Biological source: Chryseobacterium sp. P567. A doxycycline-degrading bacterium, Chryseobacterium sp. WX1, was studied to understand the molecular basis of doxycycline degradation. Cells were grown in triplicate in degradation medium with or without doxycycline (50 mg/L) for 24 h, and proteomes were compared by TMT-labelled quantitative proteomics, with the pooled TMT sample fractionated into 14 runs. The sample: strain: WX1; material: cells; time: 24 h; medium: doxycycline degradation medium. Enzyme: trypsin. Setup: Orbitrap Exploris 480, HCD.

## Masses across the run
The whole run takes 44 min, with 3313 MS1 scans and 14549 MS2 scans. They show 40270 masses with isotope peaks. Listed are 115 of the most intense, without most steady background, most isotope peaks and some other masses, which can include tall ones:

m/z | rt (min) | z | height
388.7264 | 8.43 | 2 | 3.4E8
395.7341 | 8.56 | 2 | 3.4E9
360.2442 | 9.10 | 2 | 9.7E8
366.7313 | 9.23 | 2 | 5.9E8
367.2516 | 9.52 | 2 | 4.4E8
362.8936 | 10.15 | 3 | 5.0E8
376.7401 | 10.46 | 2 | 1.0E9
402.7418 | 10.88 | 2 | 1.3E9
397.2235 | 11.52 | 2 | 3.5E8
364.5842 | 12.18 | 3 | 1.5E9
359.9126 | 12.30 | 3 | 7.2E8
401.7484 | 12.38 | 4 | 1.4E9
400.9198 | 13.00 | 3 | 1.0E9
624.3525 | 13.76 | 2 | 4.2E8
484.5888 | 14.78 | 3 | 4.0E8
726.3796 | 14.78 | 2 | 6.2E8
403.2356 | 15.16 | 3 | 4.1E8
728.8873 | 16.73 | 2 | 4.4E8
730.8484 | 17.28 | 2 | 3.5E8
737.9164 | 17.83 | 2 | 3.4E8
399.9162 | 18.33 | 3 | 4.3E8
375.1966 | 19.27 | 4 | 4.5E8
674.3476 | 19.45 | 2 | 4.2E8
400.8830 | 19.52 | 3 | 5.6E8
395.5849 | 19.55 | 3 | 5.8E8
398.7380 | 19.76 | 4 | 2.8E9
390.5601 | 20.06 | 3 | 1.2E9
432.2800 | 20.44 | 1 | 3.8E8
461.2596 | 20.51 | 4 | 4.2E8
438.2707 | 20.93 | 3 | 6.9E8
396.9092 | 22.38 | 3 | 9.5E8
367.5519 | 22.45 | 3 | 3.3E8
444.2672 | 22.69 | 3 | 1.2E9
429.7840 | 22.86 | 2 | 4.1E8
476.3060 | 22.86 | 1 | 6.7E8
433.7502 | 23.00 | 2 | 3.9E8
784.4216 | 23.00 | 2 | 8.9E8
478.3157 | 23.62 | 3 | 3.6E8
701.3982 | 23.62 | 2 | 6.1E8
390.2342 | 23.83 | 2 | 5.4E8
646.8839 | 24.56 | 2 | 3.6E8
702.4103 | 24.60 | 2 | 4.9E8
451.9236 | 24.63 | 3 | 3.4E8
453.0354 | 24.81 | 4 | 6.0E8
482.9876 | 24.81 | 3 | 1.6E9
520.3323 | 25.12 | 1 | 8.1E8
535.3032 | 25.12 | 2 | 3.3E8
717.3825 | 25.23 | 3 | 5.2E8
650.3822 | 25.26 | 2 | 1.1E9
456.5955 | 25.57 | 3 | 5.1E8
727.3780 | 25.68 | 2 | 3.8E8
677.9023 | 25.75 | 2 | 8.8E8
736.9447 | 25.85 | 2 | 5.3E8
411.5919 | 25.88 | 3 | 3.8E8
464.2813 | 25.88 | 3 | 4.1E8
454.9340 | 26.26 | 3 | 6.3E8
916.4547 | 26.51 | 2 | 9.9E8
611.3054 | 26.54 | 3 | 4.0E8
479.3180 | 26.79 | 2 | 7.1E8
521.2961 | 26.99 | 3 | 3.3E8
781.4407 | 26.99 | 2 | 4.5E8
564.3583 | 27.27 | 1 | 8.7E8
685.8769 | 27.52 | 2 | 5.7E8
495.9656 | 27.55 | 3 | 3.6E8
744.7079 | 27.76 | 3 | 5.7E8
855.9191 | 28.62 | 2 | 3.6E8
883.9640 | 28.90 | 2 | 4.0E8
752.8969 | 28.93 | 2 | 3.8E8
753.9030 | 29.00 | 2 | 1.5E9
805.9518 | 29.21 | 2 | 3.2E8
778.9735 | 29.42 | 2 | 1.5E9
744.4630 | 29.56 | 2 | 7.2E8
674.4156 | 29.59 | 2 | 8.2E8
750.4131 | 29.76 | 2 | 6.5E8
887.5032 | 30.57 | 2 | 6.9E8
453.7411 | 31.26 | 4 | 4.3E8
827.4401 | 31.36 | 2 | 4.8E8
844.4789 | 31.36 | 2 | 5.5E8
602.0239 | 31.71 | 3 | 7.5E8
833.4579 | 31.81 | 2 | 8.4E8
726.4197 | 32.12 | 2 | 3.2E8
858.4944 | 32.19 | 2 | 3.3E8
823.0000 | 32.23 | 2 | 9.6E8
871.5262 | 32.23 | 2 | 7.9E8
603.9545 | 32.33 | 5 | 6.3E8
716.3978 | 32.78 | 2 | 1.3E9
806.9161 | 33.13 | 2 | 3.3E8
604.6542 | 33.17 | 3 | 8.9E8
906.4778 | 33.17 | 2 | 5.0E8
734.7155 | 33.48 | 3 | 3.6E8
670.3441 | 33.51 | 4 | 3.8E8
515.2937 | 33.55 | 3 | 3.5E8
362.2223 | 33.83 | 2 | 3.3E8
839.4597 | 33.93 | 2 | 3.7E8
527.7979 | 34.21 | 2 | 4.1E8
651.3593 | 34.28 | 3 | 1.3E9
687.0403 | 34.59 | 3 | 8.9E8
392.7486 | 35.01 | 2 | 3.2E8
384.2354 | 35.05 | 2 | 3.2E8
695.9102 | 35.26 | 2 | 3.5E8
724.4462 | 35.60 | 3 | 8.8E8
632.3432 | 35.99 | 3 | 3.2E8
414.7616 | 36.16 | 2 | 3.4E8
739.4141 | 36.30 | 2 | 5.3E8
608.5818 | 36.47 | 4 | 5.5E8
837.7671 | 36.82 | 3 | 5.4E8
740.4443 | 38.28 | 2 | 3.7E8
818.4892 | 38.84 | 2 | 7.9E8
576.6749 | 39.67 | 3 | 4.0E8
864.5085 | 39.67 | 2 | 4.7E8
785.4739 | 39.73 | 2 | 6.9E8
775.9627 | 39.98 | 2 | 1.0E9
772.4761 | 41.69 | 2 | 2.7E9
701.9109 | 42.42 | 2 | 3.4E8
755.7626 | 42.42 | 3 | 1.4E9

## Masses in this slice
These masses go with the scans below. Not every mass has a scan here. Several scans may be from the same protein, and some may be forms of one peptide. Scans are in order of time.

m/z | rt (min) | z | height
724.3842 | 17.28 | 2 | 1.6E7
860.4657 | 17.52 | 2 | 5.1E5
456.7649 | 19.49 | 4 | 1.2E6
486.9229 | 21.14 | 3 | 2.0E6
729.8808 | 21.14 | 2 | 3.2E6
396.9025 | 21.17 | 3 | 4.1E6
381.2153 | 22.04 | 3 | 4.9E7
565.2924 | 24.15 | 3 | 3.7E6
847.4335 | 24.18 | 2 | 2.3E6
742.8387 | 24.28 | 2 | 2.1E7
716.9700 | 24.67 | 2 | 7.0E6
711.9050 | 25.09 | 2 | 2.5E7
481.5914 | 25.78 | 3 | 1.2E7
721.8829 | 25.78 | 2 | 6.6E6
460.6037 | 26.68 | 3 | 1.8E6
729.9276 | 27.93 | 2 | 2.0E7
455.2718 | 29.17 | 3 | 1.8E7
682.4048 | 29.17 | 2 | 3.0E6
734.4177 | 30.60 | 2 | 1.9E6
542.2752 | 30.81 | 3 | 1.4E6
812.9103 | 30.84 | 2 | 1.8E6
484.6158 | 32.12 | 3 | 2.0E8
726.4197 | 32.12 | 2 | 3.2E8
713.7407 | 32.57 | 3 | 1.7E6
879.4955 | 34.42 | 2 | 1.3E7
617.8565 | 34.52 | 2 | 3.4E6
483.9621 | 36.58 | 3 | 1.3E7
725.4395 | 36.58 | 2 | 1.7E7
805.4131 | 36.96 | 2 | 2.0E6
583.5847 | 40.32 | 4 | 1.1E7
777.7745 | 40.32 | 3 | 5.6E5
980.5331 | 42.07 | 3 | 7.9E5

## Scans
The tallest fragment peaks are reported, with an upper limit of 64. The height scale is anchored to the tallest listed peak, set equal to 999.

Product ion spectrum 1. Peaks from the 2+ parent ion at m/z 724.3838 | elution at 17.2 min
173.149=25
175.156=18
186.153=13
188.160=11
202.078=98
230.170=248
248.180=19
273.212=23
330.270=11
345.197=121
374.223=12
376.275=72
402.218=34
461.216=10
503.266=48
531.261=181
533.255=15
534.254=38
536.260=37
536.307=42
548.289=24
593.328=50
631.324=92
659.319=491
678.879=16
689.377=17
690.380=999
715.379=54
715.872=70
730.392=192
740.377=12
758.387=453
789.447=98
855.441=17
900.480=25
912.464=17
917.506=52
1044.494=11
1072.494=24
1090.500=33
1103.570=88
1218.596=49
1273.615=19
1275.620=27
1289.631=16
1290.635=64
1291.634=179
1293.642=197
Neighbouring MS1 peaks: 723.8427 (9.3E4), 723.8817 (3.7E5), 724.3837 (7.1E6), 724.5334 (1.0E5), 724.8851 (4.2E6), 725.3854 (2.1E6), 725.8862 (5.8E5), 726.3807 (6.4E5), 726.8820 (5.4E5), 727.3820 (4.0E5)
What it could be:
  (tmt)-DGEQVPGC(cam)K(tmt) | 0.99
Source protein: 2-isopropylmalate synthase (EU348_10975, A0A411DMU7, Chryseobacterium indologenes)
Labelled peaks: 690.380: y4, 659.319: b4, 758.387: b5, 230.170: intact tag, 730.392: a5, 531.261: b3, 345.197: b1, 789.447: y5, 631.324: a4, 1103.570: y8, 376.275: y1, 715.872: prec-NH3++, 715.379: prec-H2O++, 917.506: y6, 593.328: y3, 503.266: a3, 536.307: y2, 402.218: b2, 900.480: y6-NH3, 1072.494: b8, 855.441: b6, 912.464: b7, 740.377: b5-H2O, 374.223: a2, 1044.494: a8

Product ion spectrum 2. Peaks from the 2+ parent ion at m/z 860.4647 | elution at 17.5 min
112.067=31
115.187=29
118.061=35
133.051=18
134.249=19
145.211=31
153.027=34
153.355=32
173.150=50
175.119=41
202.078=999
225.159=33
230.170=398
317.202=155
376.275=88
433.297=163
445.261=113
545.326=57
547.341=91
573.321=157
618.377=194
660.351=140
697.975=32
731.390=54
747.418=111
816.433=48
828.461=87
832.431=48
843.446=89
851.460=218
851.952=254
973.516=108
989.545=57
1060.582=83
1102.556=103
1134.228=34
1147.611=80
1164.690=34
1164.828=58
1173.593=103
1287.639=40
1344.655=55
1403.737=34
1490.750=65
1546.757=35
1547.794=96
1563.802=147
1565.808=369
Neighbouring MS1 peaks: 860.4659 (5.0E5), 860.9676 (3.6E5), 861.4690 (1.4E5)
What it could be:
  (tmt)-SQQSAEIEANGK(tmt) | 0.99
Source protein: 2-amino-3-ketobutyrate coenzyme A ligase (kbl, A0A0N1KTB3, Chryseobacterium indologenes)
Labelled peaks: 230.170: intact tag, 851.952: prec-NH3++, 851.460: prec-H2O++, 618.377: y4, 433.297: y2, 573.321: b3, 317.202: b1, 660.351: b4, 445.261: b2, 747.418: y5, 973.516: b7, 1102.556: b8, 1173.593: b9, 547.341: y3, 376.275: y1, 1060.582: y8, 1147.611: y9, 989.545: y7, 545.326: a3, 1344.655: b11, 731.390: b5, 1287.639: b10, 1403.737: y11

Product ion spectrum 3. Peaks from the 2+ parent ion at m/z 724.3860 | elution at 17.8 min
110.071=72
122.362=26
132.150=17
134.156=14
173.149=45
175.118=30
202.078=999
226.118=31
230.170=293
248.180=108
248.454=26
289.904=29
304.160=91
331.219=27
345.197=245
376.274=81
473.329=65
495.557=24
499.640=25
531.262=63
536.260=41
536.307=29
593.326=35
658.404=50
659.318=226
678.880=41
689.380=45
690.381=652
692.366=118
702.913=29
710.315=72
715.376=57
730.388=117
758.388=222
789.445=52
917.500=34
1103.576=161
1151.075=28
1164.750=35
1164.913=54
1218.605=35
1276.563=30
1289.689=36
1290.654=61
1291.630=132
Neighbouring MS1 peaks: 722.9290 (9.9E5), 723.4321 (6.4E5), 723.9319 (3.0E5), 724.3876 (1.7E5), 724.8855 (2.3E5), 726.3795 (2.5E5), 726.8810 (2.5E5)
Same precursor as scan 1. The peaks in common include that scan's b5, y1, y2, y3, y4, y5, y6 and y8.
What it could be:
  (tmt)-DGEQVPGC(cam)K(tmt) | 0.99
Source protein: 2-isopropylmalate synthase (EU348_10975, A0A411DMU7, Chryseobacterium indologenes)
Labelled peaks: 690.381: y4, 230.170: intact tag, 345.197: b1, 659.318: b4, 758.388: b5, 1103.576: y8, 376.274: y1, 531.262: b3, 715.376: prec-H2O++, 789.445: y5, 593.326: y3, 917.500: y6, 536.307: y2

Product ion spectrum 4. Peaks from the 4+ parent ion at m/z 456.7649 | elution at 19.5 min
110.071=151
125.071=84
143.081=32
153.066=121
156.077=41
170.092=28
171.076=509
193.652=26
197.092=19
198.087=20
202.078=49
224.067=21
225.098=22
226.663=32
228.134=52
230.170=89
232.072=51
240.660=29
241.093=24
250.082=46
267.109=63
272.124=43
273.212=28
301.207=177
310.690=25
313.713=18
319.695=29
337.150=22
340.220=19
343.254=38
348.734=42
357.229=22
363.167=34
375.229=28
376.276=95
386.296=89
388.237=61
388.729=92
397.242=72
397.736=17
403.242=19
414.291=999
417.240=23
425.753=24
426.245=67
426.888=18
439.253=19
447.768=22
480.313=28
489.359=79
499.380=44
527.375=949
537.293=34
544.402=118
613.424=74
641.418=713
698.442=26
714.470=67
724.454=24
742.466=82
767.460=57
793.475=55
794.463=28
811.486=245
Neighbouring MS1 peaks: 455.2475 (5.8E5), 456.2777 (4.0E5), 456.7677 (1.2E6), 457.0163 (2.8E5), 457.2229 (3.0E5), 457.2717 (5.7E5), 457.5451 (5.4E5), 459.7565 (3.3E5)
What it could be:
  (tmt)-IHTGIGTSDSHIK(tmt) | 0.90
Source protein: 2-isopropylmalate synthase (EU348_10975, A0A411DMU7, Chryseobacterium indologenes)
Labelled peaks: 110.071: H immonium, 376.276: y1, 230.170: intact tag, 489.359: y2, 343.254: b1, 537.293: y8++, 240.660: b2++, 319.695: b4++, 480.313: b2, 310.690: b4-H2O++, 357.229: y4++, 313.713: y3++

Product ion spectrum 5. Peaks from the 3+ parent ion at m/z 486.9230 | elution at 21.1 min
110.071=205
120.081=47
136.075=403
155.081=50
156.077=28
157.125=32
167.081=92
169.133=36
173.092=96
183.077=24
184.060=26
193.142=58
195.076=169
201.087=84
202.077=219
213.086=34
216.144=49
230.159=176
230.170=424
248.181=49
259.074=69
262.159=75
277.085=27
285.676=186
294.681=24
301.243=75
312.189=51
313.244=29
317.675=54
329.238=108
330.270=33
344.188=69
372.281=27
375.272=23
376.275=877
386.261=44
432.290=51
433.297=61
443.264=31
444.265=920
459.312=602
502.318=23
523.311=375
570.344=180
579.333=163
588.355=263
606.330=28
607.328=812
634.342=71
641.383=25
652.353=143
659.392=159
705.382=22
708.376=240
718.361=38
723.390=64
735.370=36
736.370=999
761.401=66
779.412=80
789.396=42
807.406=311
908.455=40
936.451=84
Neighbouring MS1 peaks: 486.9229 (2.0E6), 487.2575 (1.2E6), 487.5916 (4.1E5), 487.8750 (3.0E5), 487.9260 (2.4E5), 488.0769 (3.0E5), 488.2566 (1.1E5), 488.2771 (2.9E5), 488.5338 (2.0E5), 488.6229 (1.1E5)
What it could be:
  (tmt)-VDYEAEM(ox)K(tmt) | 0.99
Source protein: Efflux RND transporter permease subunit (EU348_15835, A0A411DQD1, Chryseobacterium indologenes)
Labelled peaks: 736.370: b4, 444.265: b2, 376.275: y1, 607.328: b3, 459.312: y2-CH4SO, 230.170: intact tag, 136.075: Y immonium, 523.311: y2, 807.406: b5, 588.355: y3-CH4SO, 708.376: a4, 230.159: y2-CH4SO++, 579.333: a3, 659.392: y4-CH4SO, 652.353: y3, 329.238: b1, 173.092: EA-CO internal, 936.451: b6, 201.087: EA internal, 779.412: a5, 262.159: y2++, 301.243: a1, 634.342: y3-H2O, 259.074: EM(ox)-H2O internal, 723.390: y4, 317.675: y3-H2O++, 789.396: b5-H2O, 908.455: a6, 718.361: b4-H2O, 277.085: EM(ox) internal, 183.077: EA-H2O internal, 705.382: y4-H2O

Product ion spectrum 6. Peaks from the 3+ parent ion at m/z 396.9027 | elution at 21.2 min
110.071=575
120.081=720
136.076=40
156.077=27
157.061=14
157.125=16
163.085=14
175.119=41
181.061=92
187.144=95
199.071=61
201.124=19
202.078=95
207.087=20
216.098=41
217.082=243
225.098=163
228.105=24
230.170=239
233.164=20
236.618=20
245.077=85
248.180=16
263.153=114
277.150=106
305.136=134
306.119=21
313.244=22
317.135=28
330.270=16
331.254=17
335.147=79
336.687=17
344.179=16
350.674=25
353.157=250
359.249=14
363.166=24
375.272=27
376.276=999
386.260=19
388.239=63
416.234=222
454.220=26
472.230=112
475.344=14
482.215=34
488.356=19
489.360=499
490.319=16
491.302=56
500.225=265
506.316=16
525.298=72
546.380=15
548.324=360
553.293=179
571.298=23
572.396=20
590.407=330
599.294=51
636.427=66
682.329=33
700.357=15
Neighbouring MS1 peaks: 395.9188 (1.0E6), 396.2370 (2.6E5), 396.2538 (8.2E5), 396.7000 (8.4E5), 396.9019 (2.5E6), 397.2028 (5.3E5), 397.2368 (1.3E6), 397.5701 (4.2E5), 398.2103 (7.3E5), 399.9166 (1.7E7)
What it could be:
  HSQFVTLK(tmt) | 0.99
Source protein: Class I SAM-dependent RNA methyltransferase (EG352_21880, A0AAD0YZI5, Chryseobacterium indologenes)
Labelled peaks: 376.276: y1, 120.081: F immonium, 110.071: H immonium, 489.360: y2, 590.407: y3, 500.225: b4, 353.157: b3, 230.170: intact tag, 225.098: b2, 472.230: a4, 335.147: b3-H2O, 599.294: b5, 216.098: SQ internal, 482.215: b4-H2O, 682.329: b6-H2O, 350.674: b6++, 363.166: SQF internal, 571.298: a5, 207.087: b2-H2O, 572.396: y3-H2O, 201.124: VT internal, 359.249: y1-NH3

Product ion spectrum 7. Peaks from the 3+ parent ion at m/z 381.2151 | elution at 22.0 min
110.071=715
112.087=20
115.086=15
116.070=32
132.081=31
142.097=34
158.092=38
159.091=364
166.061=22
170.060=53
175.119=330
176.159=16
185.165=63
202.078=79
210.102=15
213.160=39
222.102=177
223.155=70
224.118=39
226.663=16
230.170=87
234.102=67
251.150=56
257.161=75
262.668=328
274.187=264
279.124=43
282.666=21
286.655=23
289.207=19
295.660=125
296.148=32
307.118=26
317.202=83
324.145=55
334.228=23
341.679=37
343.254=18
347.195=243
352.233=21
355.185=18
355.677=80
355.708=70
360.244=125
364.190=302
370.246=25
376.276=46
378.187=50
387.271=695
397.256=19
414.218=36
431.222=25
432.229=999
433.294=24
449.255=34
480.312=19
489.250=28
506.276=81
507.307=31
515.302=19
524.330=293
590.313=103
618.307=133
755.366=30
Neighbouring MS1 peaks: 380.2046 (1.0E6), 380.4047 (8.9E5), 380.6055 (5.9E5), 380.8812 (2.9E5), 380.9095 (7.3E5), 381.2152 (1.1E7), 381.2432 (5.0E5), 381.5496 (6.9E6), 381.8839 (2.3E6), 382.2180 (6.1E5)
What it could be:
  (tmt)-SDWHIVR | 0.99
Source protein: Cyclic-phosphate processing Receiver domain-containing protein (EU348_14580, A0A411DPP4, Chryseobacterium indologenes)
Labelled peaks: 432.229: b2, 110.071: H immonium, 387.271: y3, 159.091: W immonium, 175.119: y1, 262.668: y4++, 524.330: y4, 274.187: y2, 347.195: y5-NH3++, 618.307: b3, 590.313: a3, 230.170: intact tag, 317.202: b1, 257.161: y2-NH3, 223.155: HI-CO internal, 355.708: y5++, 185.165: IV-CO internal, 251.150: HI internal, 324.145: WH internal, 378.187: b4++, 213.160: IV internal, 158.092: y1-NH3, 414.218: b2-H2O, 296.148: WH-CO internal, 507.307: y4-NH3, 755.366: b4, 370.246: y3-NH3, 112.087: R-NH3 immonium, 289.207: a1

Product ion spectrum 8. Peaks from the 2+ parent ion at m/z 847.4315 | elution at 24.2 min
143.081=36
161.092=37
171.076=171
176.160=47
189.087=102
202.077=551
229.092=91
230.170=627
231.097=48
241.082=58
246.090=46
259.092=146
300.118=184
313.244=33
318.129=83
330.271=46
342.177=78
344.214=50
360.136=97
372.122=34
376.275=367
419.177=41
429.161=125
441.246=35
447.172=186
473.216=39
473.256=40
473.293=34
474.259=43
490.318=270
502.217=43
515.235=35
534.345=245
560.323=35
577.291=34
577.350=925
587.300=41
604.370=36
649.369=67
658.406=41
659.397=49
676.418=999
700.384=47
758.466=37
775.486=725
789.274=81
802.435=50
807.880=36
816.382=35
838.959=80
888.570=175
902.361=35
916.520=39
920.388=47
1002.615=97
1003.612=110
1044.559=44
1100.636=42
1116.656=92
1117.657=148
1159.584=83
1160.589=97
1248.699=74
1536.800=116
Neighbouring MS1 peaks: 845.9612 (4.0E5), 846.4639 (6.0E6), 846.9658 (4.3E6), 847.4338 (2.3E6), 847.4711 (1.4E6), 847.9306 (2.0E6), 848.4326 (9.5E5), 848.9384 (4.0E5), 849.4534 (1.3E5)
What it could be:
  STEEMNNLVVSNK(tmt) | 0.99
Source protein: Efflux RND transporter permease subunit (EU348_15835, A0A411DQD1, Chryseobacterium indologenes)
Labelled peaks: 676.418: y4, 577.350: y3, 775.486: y5, 230.170: intact tag, 376.275: y1, 490.318: y2, 447.172: b4, 300.118: b3-H2O, 888.570: y6, 171.076: b2-H2O, 259.092: EE internal, 429.161: b4-H2O, 1003.612: y7 isotope, 189.087: b2, 1002.615: y7, 360.136: MNN internal, 1116.656: y8, 229.092: NN internal, 318.129: b3, 789.274: b7-NH3, 342.177: NNL internal, 241.082: EE-H2O internal, 659.397: y4-NH3, 231.097: TE internal, 246.090: MN internal, 658.406: y4-H2O, 419.177: a4, 473.216: MNNL internal, 758.466: y5-NH3, 161.092: a2, 902.361: b8-NH3, 560.323: y3-NH3, 441.246: NNLV internal, 473.293: y2-NH3

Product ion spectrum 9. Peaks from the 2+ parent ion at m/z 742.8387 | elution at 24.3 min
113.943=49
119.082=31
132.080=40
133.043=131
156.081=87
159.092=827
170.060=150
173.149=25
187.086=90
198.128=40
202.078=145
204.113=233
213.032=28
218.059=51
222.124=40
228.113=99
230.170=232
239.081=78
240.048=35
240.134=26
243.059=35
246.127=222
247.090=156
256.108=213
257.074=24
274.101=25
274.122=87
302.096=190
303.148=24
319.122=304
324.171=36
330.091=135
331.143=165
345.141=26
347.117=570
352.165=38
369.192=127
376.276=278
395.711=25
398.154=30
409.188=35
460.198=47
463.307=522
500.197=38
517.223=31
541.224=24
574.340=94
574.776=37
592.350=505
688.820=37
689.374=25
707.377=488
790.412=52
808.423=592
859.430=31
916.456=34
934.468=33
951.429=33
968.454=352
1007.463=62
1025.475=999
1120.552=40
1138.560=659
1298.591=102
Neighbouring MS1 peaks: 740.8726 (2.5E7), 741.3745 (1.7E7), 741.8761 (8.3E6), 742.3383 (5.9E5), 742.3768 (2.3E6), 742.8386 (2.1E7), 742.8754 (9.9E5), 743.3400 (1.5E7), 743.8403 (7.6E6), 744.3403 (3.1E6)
What it could be:
  WC(cam)LGC(cam)TDESK(tmt) | 0.99
Source protein: Superoxide dismutase family protein (EU348_19070, A0A411DS59, Chryseobacterium indologenes)
Labelled peaks: 1025.475: y7, 159.092: W immonium, 1138.560: y8, 808.423: y5, 347.117: b2, 463.307: y2, 592.350: y3, 707.377: y4, 968.454: y6, 319.122: a2, 376.276: y1, 230.170: intact tag, 246.127: C(cam)L-CO internal, 331.143: C(cam)LG internal, 133.043: C(cam) immonium, 1298.591: y9, 574.340: y3-H2O, 274.122: C(cam)L internal, 1007.463: y7-H2O, 790.412: y5-H2O, 218.059: GC(cam) internal, 460.198: b3, 1120.552: y8-H2O, 951.429: y6-NH3, 517.223: b4, 395.711: y5-H2O++

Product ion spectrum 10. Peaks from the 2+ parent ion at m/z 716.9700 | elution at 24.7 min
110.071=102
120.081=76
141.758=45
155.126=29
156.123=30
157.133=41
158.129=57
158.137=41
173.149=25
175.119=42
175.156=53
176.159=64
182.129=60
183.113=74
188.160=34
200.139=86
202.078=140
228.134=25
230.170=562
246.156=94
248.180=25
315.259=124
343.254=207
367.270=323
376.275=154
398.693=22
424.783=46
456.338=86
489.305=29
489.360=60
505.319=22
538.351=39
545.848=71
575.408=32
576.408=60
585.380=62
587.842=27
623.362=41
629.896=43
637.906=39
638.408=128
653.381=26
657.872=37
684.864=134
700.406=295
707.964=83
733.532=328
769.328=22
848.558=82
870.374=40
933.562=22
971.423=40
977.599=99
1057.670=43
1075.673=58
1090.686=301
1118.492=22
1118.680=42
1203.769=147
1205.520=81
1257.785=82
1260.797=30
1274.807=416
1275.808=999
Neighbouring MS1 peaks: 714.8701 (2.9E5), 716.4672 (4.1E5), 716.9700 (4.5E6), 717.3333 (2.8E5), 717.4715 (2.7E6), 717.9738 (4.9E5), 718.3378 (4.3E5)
What it could be: unidentified

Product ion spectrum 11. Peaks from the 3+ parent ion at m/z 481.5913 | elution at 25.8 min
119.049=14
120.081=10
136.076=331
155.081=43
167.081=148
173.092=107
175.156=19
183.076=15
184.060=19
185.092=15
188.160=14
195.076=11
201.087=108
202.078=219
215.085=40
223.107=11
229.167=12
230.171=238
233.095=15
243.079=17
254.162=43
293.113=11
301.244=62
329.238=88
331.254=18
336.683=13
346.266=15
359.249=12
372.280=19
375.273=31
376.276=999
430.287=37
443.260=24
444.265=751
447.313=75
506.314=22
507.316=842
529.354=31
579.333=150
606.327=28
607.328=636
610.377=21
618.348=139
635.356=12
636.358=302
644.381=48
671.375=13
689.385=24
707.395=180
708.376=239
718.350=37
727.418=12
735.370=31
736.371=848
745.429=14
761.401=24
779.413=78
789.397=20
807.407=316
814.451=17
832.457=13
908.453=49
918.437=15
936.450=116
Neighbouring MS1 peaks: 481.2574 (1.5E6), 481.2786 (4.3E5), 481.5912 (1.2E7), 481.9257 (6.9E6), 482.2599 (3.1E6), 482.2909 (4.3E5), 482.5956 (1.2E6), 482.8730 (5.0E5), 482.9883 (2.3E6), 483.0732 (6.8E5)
Compared with scan 5, the neutral mass is about 16.00 Da lighter. Shared peaks include that scan's b1, b2, b3, b4, b5, b6 and y1. Moved by the same mass, divided by the ion's charge: that scan's y2 to 507.316, y2++ to 254.162, y3 to 636.358, y4 to 707.395.
What it could be:
  (tmt)-VDYEAEMK(tmt) | 0.99
Source protein: Efflux RND transporter permease subunit (EU348_15835, A0A411DQD1, Chryseobacterium indologenes)
Labelled peaks: 376.276: y1, 736.371: b4, 507.316: y2, 444.265: b2, 607.328: b3, 136.076: Y immonium, 807.407: b5, 636.358: y3, 708.376: a4, 230.171: intact tag, 707.395: y4, 579.333: a3, 618.348: y3-H2O, 936.450: b6, 201.087: EA internal, 173.092: EA-CO internal, 329.238: b1, 779.413: a5, 301.244: a1, 908.453: a6, 254.162: y2++, 689.385: y4-H2O, 789.397: b5-H2O, 918.437: b6-H2O, 183.076: EA-H2O internal, 359.249: y1-NH3, 293.113: YE internal

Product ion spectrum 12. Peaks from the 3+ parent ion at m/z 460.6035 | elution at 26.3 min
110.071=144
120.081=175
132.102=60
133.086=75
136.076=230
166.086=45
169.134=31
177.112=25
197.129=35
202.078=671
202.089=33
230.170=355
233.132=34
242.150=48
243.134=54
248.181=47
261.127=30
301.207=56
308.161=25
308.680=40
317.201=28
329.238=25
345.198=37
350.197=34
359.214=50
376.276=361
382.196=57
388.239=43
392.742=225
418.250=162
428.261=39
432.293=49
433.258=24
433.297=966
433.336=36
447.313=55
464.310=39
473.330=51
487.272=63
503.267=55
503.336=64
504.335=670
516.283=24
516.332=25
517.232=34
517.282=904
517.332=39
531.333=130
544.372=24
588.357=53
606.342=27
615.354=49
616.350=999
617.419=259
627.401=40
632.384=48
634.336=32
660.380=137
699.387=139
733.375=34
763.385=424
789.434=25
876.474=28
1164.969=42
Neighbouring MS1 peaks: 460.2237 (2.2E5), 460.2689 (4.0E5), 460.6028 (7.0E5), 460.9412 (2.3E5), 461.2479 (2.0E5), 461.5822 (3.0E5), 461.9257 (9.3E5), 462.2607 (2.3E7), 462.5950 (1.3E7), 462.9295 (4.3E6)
What it could be:
  (tmt)-ATDVM(ox)LAGK(tmt) | 0.99
Source protein: Adenosylhomocysteinase (ahcY, A0A411DIU6, Chryseobacterium indologenes)
Labelled peaks: 616.350: b4, 433.297: y2, 517.282: b3, 504.335: y3, 763.385: b5, 376.276: y1, 230.170: intact tag, 617.419: y4, 699.387: b5-CH4SO, 301.207: b1, 588.357: a4, 242.150: LAG internal, 233.132: M(ox)L-CO internal, 261.127: M(ox)L internal, 876.474: b6

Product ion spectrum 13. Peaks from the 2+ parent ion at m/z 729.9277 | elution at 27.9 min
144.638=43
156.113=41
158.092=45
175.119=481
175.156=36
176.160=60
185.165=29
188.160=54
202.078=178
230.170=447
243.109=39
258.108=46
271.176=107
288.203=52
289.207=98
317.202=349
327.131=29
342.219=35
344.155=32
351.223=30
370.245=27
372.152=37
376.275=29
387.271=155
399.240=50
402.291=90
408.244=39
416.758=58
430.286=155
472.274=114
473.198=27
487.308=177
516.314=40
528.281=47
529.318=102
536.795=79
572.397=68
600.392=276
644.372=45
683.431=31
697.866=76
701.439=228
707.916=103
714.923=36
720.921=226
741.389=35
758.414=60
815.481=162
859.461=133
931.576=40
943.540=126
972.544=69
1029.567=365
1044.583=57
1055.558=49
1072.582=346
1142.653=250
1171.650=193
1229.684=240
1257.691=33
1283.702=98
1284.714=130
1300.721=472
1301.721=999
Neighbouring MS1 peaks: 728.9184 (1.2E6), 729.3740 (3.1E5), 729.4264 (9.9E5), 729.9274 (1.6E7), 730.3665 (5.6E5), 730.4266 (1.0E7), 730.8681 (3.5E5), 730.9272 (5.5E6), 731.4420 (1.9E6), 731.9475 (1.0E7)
What it could be:
  (tmt)-SLGLTNQEVIR | 0.99
Source protein: ABC transporter ATP-binding protein (EU348_08695, A0A411DLM9, Chryseobacterium indologenes)
Labelled peaks: 175.119: y1, 230.170: intact tag, 1029.567: y9, 317.202: b1, 1072.582: b8, 600.392: b4, 1142.653: y10, 701.439: b5, 720.921: prec-H2O++, 1171.650: b9, 487.308: b3, 815.481: b6, 430.286: b2, 387.271: y3, 859.461: y7, 943.540: b7, 271.176: y2-NH3, 289.207: a1, 402.291: a2, 972.544: y8, 572.397: a4, 758.414: y6, 1044.583: a8, 288.203: y2, 1055.558: b8-NH3, 258.108: QE internal, 644.372: y5, 158.092: y1-NH3, 516.314: y4, 243.109: NQ internal, 372.152: NQE internal, 741.389: y6-NH3, 344.155: TNQ internal, 683.431: b5-H2O, 370.245: y3-NH3, 473.198: TNQE internal

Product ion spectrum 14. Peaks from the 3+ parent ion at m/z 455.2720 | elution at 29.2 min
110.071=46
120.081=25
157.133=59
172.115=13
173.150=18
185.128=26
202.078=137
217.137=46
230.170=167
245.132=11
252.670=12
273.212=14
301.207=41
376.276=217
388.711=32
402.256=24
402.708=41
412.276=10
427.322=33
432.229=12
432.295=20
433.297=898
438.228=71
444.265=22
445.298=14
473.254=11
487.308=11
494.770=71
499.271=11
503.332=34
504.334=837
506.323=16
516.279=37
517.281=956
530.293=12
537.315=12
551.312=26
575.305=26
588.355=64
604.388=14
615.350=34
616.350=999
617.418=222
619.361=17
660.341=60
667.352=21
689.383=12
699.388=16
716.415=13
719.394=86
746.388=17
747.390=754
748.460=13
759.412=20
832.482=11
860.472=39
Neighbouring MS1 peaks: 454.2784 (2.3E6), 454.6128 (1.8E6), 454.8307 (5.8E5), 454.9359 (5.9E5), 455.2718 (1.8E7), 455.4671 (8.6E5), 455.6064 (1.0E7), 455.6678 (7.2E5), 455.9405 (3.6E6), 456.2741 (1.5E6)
Compared with scan 12, this peptide measures about 15.99 Da lighter. Shared peaks include that scan's b1, b3, b4, y1, y2, y3 and y4. Shifted by that mass: scan 12's b5 to 747.390, b6 to 860.472.
What it could be:
  (tmt)-ATDVMLAGK(tmt) | 0.99
Source protein: Adenosylhomocysteinase (ahcY, A0A411DIU6, Chryseobacterium indologenes)
Labelled peaks: 616.350: b4, 517.281: b3, 433.297: y2, 504.334: y3, 747.390: b5, 617.418: y4, 376.276: y1, 230.170: intact tag, 719.394: a5, 588.355: a4, 157.133: LA-CO internal, 217.137: ML-CO internal, 301.207: b1, 860.472: b6, 185.128: LA internal, 402.256: b2, 273.212: a1, 748.460: y5, 252.670: y3++, 499.271: b3-H2O, 832.482: a6, 245.132: ML internal, 487.308: y3-NH3

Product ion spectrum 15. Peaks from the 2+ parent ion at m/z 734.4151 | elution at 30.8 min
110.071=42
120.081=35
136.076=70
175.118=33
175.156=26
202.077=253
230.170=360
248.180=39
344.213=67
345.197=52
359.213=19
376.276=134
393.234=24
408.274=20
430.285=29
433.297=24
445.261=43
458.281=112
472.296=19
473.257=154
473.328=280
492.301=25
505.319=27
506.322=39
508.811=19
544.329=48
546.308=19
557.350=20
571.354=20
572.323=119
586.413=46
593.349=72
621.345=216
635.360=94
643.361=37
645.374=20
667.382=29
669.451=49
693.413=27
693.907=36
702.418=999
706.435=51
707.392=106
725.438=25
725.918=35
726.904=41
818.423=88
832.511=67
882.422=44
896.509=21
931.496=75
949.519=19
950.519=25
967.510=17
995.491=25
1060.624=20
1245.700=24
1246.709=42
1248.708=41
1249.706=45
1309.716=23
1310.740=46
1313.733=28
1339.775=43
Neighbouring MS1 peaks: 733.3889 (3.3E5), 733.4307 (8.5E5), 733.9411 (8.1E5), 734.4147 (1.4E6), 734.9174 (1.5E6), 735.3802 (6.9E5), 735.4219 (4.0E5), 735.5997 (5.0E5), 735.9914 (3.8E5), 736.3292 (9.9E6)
What it could be:
  (tmt)-NEVYM(ox)LPK(tmt) | 0.99
Source protein: Adenosylhomocysteinase (ahcY, A0A411DIU6, Chryseobacterium indologenes)
Labelled peaks: 702.418: prec-CH4SO++, 230.170: intact tag, 473.328: y2, 473.257: b2, 376.276: y1, 572.323: b3, 818.423: b5-CH4SO, 136.076: Y immonium, 832.511: y5-CH4SO, 344.213: b1, 669.451: y4-CH4SO, 544.329: a3, 586.413: y3, 882.422: b5, 445.261: a2, 896.509: y5, 1060.624: y7-CH4SO

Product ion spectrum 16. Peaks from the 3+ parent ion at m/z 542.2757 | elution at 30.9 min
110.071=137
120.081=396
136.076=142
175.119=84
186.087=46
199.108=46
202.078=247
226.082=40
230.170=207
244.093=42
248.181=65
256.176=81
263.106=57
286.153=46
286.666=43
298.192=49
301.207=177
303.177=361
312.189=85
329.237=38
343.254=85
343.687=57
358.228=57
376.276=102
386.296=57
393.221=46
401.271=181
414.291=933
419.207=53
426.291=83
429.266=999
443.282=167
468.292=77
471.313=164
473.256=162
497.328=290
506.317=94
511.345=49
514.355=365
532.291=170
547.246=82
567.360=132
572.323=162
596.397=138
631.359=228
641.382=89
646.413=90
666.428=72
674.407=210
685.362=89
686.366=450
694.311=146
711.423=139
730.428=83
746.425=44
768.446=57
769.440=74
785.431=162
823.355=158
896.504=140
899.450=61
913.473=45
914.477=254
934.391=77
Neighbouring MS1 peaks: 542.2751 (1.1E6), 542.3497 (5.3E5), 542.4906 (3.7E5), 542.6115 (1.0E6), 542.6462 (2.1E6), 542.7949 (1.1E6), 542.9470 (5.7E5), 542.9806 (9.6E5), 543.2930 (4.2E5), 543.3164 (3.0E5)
What it could be:
  (tmt)-ALPYQEFEDQR | 0.99
Source protein: ABC transporter ATP-binding protein (EU348_08695, A0A411DLM9, Chryseobacterium indologenes)
Labelled peaks: 414.291: b2, 120.081: F immonium, 303.177: y2, 914.477: b6-NH3, 674.407: b4, 230.170: intact tag, 301.207: b1, 823.355: y6, 694.311: y5, 136.076: Y immonium, 646.413: a4, 175.119: y1, 547.246: y4, 934.391: y7-NH3, 386.296: a2, 511.345: b3, 286.153: y2-NH3

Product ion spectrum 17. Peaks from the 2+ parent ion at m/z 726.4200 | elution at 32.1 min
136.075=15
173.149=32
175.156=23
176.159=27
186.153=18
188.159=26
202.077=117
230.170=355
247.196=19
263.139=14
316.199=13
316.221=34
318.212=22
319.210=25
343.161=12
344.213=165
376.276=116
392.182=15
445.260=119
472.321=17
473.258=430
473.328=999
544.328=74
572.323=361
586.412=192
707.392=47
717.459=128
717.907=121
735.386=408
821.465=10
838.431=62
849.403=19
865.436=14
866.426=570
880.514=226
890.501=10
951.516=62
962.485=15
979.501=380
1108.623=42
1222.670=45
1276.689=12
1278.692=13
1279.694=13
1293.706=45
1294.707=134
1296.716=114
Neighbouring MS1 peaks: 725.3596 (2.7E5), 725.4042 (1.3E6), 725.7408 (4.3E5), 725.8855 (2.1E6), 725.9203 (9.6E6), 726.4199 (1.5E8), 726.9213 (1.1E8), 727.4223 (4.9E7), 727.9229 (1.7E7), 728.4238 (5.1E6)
Against scan 15, this peptide measures about 15.99 Da lighter. The peaks in common include scan 15's b1, b2, b3, y1, y2 and y3. Shifted by that mass: scan 15's b5 to 866.426, y5 to 880.514.
What it could be:
  (tmt)-NEVYMLPK(tmt) | 0.99
Source protein: Adenosylhomocysteinase (ahcY, A0A411DIU6, Chryseobacterium indologenes)
Labelled peaks: 473.328: y2, 866.426: b5, 473.258: b2, 735.386: b4, 572.323: b3, 230.170: intact tag, 880.514: y5, 586.412: y3, 344.213: b1, 717.907: prec-NH3++, 445.260: a2, 376.276: y1, 544.328: a3, 838.431: a5, 707.392: a4, 1108.623: y7, 316.221: a1, 849.403: b5-NH3, 392.182: EVY internal, 962.485: b6-NH3, 136.075: Y immonium, 263.139: VY internal

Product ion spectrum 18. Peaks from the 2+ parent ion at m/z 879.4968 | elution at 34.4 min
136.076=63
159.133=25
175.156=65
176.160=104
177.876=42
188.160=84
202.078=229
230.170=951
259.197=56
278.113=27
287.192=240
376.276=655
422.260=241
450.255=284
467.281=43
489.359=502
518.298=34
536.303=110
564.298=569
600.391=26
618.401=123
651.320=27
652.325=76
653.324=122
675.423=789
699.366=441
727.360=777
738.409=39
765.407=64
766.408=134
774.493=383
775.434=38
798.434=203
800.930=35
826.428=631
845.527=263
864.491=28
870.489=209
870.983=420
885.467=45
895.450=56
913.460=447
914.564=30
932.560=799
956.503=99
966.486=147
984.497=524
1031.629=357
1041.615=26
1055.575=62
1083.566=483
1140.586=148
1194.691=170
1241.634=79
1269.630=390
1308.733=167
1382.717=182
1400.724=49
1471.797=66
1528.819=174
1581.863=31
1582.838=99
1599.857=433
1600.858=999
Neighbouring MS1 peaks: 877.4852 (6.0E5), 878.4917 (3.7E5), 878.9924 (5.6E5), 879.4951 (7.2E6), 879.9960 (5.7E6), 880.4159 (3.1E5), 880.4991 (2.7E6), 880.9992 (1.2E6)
What it could be:
  (tmt)-GYNYVSAVGELK(tmt) | 0.50
  (tmt)-GYNYVSAVGEIK(tmt) | 0.50
Leucine and isoleucine cannot be told apart here.
Source protein: WG repeat-containing protein (EU348_17940, A0A411DRH0, Chryseobacterium indologenes)
Labelled peaks for the leading candidate: 230.170: intact tag, 932.560: y7, 675.423: y4, 727.360: b4, 376.276: y1, 826.428: b5, 564.298: b3, 984.497: b7, 489.359: y2, 1083.566: b8, 913.460: b6, 699.366: a4, 870.983: prec-NH3++, 1269.630: b10, 774.493: y5, 1031.629: y8, 450.255: b2, 845.527: y6, 422.260: a2, 287.192: b1, 870.489: prec-H2O++, 798.434: a5, 1382.717: b11, 1194.691: y9, 1308.733: y10, 1140.586: b9, 966.486: b7-H2O, 618.401: y3, 536.303: a3, 956.503: a7, 1241.634: a10, 1471.797: y11, 136.076: Y immonium, 1055.575: a8, 259.197: a1, 895.450: b6-H2O, 885.467: a6, 278.113: YN internal, 600.391: y3-H2O

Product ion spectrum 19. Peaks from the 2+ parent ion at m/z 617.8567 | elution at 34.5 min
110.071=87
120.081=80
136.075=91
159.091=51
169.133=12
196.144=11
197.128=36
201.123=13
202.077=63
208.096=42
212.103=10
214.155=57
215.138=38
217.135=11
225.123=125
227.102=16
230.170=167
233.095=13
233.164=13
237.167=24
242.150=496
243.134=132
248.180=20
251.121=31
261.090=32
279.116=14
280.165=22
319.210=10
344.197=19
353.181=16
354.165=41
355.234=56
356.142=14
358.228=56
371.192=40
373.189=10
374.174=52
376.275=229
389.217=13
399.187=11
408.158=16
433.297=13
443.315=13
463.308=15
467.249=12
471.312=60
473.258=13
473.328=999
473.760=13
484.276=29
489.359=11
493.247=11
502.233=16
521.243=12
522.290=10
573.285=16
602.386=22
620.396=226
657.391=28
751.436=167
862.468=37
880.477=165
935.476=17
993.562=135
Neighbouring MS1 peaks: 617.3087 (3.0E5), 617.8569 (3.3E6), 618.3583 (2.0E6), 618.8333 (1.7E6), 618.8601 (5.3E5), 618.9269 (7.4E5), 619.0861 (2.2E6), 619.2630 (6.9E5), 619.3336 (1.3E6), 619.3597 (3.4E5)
What it could be:
  LQIEMFPK(tmt) | 0.99
Source protein: Ecotin (EU348_02910, A0A411DIG8, Chryseobacterium indologenes)
Labelled peaks: 473.328: y2, 242.150: b2, 376.275: y1, 620.396: y3, 751.436: y4, 230.170: intact tag, 880.477: y5, 993.562: y6, 243.134: IE internal, 225.123: b2-NH3, 120.081: F immonium, 214.155: a2, 355.234: b3, 374.174: IEM internal, 371.192: QIE internal, 215.138: IE-CO internal, 862.468: y5-H2O, 261.090: EM internal, 251.121: MF-CO internal, 484.276: b4, 602.386: y3-H2O, 408.158: EMF internal, 353.181: QIE-H2O internal, 502.233: QIEM internal, 279.116: MF internal, 233.095: EM-CO internal, 521.243: IEMF internal, 467.249: b4-NH3

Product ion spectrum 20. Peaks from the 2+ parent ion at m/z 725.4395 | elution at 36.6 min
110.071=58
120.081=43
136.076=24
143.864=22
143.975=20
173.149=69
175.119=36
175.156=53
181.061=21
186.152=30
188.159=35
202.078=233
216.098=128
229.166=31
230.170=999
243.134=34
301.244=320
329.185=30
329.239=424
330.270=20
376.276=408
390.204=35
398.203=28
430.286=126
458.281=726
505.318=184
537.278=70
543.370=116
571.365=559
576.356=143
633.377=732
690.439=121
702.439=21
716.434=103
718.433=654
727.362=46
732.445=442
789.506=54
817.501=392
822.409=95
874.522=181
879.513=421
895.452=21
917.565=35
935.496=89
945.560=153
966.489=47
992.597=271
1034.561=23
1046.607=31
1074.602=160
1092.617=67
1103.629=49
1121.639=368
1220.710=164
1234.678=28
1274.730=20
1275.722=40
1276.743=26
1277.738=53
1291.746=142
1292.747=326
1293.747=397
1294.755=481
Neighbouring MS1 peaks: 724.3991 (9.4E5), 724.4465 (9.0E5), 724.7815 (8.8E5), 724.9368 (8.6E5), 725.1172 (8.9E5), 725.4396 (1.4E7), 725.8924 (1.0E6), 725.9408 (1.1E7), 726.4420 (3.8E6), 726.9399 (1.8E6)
What it could be:
  (tmt)-VELFVGAEK(tmt) | 0.99
Source protein: Ecotin (EU348_02910, A0A411DIG8, Chryseobacterium indologenes)
Labelled peaks: 230.170: intact tag, 633.377: y4, 458.281: b2, 718.433: b4, 571.365: b3, 732.445: y5, 329.239: b1, 879.513: y6, 376.276: y1, 817.501: b5, 1121.639: y8, 301.244: a1, 992.597: y7, 505.318: y2, 874.522: b6, 1074.602: b8, 945.560: b7, 576.356: y3, 430.286: a2, 690.439: a4, 543.370: a3, 716.434: prec-H2O++, 789.506: a5, 1103.629: y8-H2O, 120.081: F immonium, 917.565: a7, 390.204: ELF internal, 243.134: EL internal, 1046.607: a8

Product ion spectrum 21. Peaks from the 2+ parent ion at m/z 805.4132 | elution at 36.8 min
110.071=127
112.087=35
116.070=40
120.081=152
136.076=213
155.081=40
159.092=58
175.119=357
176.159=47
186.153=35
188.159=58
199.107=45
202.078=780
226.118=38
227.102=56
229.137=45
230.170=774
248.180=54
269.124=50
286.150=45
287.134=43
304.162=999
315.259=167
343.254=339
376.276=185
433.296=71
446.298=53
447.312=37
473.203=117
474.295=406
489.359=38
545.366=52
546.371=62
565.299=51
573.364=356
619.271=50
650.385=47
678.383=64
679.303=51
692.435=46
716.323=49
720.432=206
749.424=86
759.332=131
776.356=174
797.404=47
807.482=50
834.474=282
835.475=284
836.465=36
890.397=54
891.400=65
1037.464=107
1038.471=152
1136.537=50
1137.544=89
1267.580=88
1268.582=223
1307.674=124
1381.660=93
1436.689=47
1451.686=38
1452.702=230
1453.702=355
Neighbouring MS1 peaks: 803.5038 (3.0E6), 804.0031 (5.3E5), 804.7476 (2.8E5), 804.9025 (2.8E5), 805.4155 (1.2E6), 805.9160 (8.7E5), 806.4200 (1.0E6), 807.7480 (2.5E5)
What it could be:
  (tmt)-LMVFNPPYDER | 0.99
Source protein: Class I SAM-dependent RNA methyltransferase (EG352_21880, A0AAD0YZI5, Chryseobacterium indologenes)
Labelled peaks: 304.162: y2, 230.170: intact tag, 474.295: b2, 175.119: y1, 573.364: b3, 343.254: b1, 835.475: b5 isotope, 834.474: b5, 136.076: Y immonium, 720.432: b4, 776.356: y6, 315.259: a1, 120.081: F immonium, 759.332: y6-NH3, 473.203: PPYD internal, 1037.464: y8, 1267.580: y10, 890.397: y7, 446.298: a2, 545.366: a3, 679.303: y5, 1136.537: y9, 692.435: a4, 286.150: y2-H2O, 287.134: y2-NH3, 112.087: R-NH3 immonium

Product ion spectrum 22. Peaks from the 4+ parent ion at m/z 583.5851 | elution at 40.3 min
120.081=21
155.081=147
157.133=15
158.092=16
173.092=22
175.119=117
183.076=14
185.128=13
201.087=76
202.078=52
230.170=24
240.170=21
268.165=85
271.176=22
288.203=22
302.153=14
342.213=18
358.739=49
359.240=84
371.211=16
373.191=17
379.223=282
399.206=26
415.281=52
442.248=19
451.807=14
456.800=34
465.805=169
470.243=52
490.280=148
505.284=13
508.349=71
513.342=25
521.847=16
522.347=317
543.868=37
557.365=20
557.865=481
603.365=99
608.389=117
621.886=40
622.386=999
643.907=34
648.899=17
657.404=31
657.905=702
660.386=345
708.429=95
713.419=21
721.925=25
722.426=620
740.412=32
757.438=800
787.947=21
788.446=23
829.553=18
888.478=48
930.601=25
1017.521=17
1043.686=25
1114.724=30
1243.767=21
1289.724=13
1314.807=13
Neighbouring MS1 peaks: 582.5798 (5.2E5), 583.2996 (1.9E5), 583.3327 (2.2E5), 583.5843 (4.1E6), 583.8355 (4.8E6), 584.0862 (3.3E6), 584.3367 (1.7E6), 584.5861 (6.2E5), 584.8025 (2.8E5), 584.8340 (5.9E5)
What it could be:
  (tmt)-K(tmt)EITLAEAEMPGLMAIR | 0.99
Source protein: Adenosylhomocysteinase (ahcY, A0A411DIU6, Chryseobacterium indologenes)
Labelled peaks: 622.386: b7++, 757.438: y7, 657.905: b8++, 722.426: b9++, 557.865: b6++, 660.386: y6, 522.347: b5++, 379.223: y7++, 465.805: b4++, 490.280: y4, 155.081: PG internal, 175.119: y1, 603.365: y5, 268.165: PGL internal, 359.240: y3, 201.087: AE internal, 415.281: b3++, 470.243: PGLMA internal, 358.739: b2++, 888.478: y8, 456.800: b4-H2O++, 740.412: y7-NH3, 1114.724: b6, 399.206: MPGL internal, 1043.686: b5, 513.342: b5-H2O++, 930.601: b4, 230.170: intact tag, 788.446: b10++ isotope, 271.176: y2-NH3, 173.092: AE-CO internal, 288.203: y2, 1243.767: b7, 787.947: b10++, 713.419: b9-H2O++, 829.553: b3, 342.213: y3-NH3, 1017.521: y9, 648.899: b8-H2O++, 373.191: GLMA internal, 158.092: y1-NH3, 157.133: LA-CO internal, 302.153: GLM internal, 183.076: AE-H2O internal, 185.128: LA internal, 1314.807: b8

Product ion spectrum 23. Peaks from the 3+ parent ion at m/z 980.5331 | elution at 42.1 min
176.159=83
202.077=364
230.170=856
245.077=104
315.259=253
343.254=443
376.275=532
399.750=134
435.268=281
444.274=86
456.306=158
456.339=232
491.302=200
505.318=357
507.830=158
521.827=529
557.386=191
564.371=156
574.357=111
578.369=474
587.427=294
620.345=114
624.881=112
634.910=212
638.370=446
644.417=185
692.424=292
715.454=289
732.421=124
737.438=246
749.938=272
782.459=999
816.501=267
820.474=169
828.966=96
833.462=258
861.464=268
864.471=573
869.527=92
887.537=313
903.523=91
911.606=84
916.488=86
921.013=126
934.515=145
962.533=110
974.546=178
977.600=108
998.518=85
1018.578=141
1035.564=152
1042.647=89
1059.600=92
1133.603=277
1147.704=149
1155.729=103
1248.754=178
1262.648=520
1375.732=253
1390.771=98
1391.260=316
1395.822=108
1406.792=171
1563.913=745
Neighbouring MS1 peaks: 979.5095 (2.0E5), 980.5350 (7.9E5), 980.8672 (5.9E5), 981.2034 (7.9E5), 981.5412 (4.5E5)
What it could be:
  (tmt)-K(tmt)PLNMILDDGGDLTNM(ox)VFDK(tmt) | 0.99
Source protein: Adenosylhomocysteinase (ahcY, A0A411DIU6, Chryseobacterium indologenes)
Labelled peaks: 230.170: intact tag, 864.471: b12++, 376.275: y1, 521.827: b5++, 578.369: b6++, 638.370: y3, 587.427: b1, 692.424: b8++, 749.938: b9++, 737.438: y4, 634.910: b7++, 491.302: y2, 820.474: y5-CH4SO, 456.306: b4++, 1035.564: y7-CH4SO, 934.515: y6-CH4SO, 921.013: b13++, 962.533: b14-H2O++, 1155.729: b6, 1042.647: b5, 998.518: y6, 911.606: b4
Likely interfering peptide: (tmt)-ILTSATAMDEIPAFTGLK(tmt)DEK(tmt) [z=3] - 456.339: b2, 505.318: y2, 557.386: b3, 620.345: y3, 644.417: b4, 715.454: b5, 816.501: b6, 887.537: b7, 977.600: y4, 1018.578: b8, 1133.603: b9, 1147.704: y6, 1248.754: y7, 1262.648: b10, 1375.732: b11, 1395.822: y8, 1563.913: y10

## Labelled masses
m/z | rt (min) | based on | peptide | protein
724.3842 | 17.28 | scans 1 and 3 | (tmt)-DGEQVPGC(cam)K(tmt) | 2-isopropylmalate synthase (A0A411DMU7)
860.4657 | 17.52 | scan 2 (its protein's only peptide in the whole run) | (tmt)-SQQSAEIEANGK(tmt) | kbl (rests on one peptide)
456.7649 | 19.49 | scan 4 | (tmt)-IHTGIGTSDSHIK(tmt) | 2-isopropylmalate synthase (A0A411DMU7)
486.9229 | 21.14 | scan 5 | (tmt)-VDYEAEM(ox)K(tmt) | Efflux RND transporter permease subunit (A0A411DQD1)
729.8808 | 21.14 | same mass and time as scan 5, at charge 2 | (tmt)-VDYEAEM(ox)K(tmt) | Efflux RND transporter permease subunit (A0A411DQD1)
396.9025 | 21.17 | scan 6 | HSQFVTLK(tmt) | Class I SAM-dependent RNA methyltransferase (A0AAD0YZI5)
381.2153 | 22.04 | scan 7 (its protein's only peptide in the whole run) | (tmt)-SDWHIVR | Cyclic-phosphate processing Receiver domain-containing protein (A0A411DPP4) (rests on one peptide)
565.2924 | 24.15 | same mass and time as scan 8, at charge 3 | STEEMNNLVVSNK(tmt) | Efflux RND transporter permease subunit (A0A411DQD1)
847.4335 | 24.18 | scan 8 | STEEMNNLVVSNK(tmt) | Efflux RND transporter permease subunit (A0A411DQD1)
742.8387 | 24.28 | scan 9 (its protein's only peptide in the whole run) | WC(cam)LGC(cam)TDESK(tmt) | Superoxide dismutase family protein (A0A411DS59) (rests on one peptide)
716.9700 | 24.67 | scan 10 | unassigned | -
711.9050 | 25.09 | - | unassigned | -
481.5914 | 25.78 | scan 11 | (tmt)-VDYEAEMK(tmt) | Efflux RND transporter permease subunit (A0A411DQD1)
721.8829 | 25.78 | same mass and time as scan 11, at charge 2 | (tmt)-VDYEAEMK(tmt) | Efflux RND transporter permease subunit (A0A411DQD1)
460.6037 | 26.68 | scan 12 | (tmt)-ATDVM(ox)LAGK(tmt) | ahcY
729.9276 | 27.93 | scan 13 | (tmt)-SLGLTNQEVIR | ABC transporter ATP-binding protein (A0A411DLM9)
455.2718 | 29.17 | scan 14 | (tmt)-ATDVMLAGK(tmt) | ahcY
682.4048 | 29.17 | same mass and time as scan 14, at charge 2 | (tmt)-ATDVMLAGK(tmt) | ahcY
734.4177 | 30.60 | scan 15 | (tmt)-NEVYM(ox)LPK(tmt) | ahcY
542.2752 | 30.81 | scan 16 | (tmt)-ALPYQEFEDQR | ABC transporter ATP-binding protein (A0A411DLM9)
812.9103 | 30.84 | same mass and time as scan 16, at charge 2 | (tmt)-ALPYQEFEDQR | ABC transporter ATP-binding protein (A0A411DLM9)
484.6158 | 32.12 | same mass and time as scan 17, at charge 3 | (tmt)-NEVYMLPK(tmt) | ahcY
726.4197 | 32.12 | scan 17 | (tmt)-NEVYMLPK(tmt) | ahcY
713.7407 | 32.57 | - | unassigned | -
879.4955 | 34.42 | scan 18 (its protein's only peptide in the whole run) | (tmt)-GYNYVSAVGELK(tmt) (I or L uncertain) | WG repeat-containing protein (A0A411DRH0) (rests on one peptide)
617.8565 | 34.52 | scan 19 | LQIEMFPK(tmt) | Ecotin (A0A411DIG8)
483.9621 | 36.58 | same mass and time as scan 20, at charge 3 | (tmt)-VELFVGAEK(tmt) | Ecotin (A0A411DIG8)
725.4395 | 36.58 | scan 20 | (tmt)-VELFVGAEK(tmt) | Ecotin (A0A411DIG8)
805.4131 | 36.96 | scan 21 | (tmt)-LMVFNPPYDER | Class I SAM-dependent RNA methyltransferase (A0AAD0YZI5)
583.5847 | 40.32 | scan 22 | (tmt)-K(tmt)EITLAEAEMPGLMAIR | ahcY
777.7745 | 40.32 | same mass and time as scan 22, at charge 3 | (tmt)-K(tmt)EITLAEAEMPGLMAIR | ahcY
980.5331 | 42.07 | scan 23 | (tmt)-K(tmt)PLNMILDDGGDLTNM(ox)VFDK(tmt) | ahcY

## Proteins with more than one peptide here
- Scans 1, 3 and 4: 2 peptides of 2-isopropylmalate synthase (EU348_10975, A0A411DMU7, Chryseobacterium indologenes). These scans cover residues 15-23 and 97-109 of its 387 residues.
- Scans 5, 8 and 11: 2 peptides of Efflux RND transporter permease subunit (EU348_15835, A0A411DQD1, Chryseobacterium indologenes). These scans cover residues 236-248 and 1035-1042 of its 1062 residues.
- Scans 6 and 21: 2 peptides of Class I SAM-dependent RNA methyltransferase (EG352_21880, A0AAD0YZI5, Chryseobacterium indologenes). These scans cover residues 108-115 and 302-312 of its 389 residues.
- Scans 12, 14, 15, 17, 22 and 23: 4 peptides of Adenosylhomocysteinase (ahcY, A0A411DIU6, Chryseobacterium indologenes). These scans cover residues 23-39, 128-147, 211-219 and 386-393 of its 437 residues.
- Scans 13 and 16: 2 peptides of ABC transporter ATP-binding protein (EU348_08695, A0A411DLM9, Chryseobacterium indologenes). These scans cover residues 119-129 and 228-238 of its 600 residues.
- Scans 19 and 20: 2 peptides of Ecotin (EU348_02910, A0A411DIG8, Chryseobacterium indologenes). These scans cover residues 31-38 and 61-69 of its 162 residues.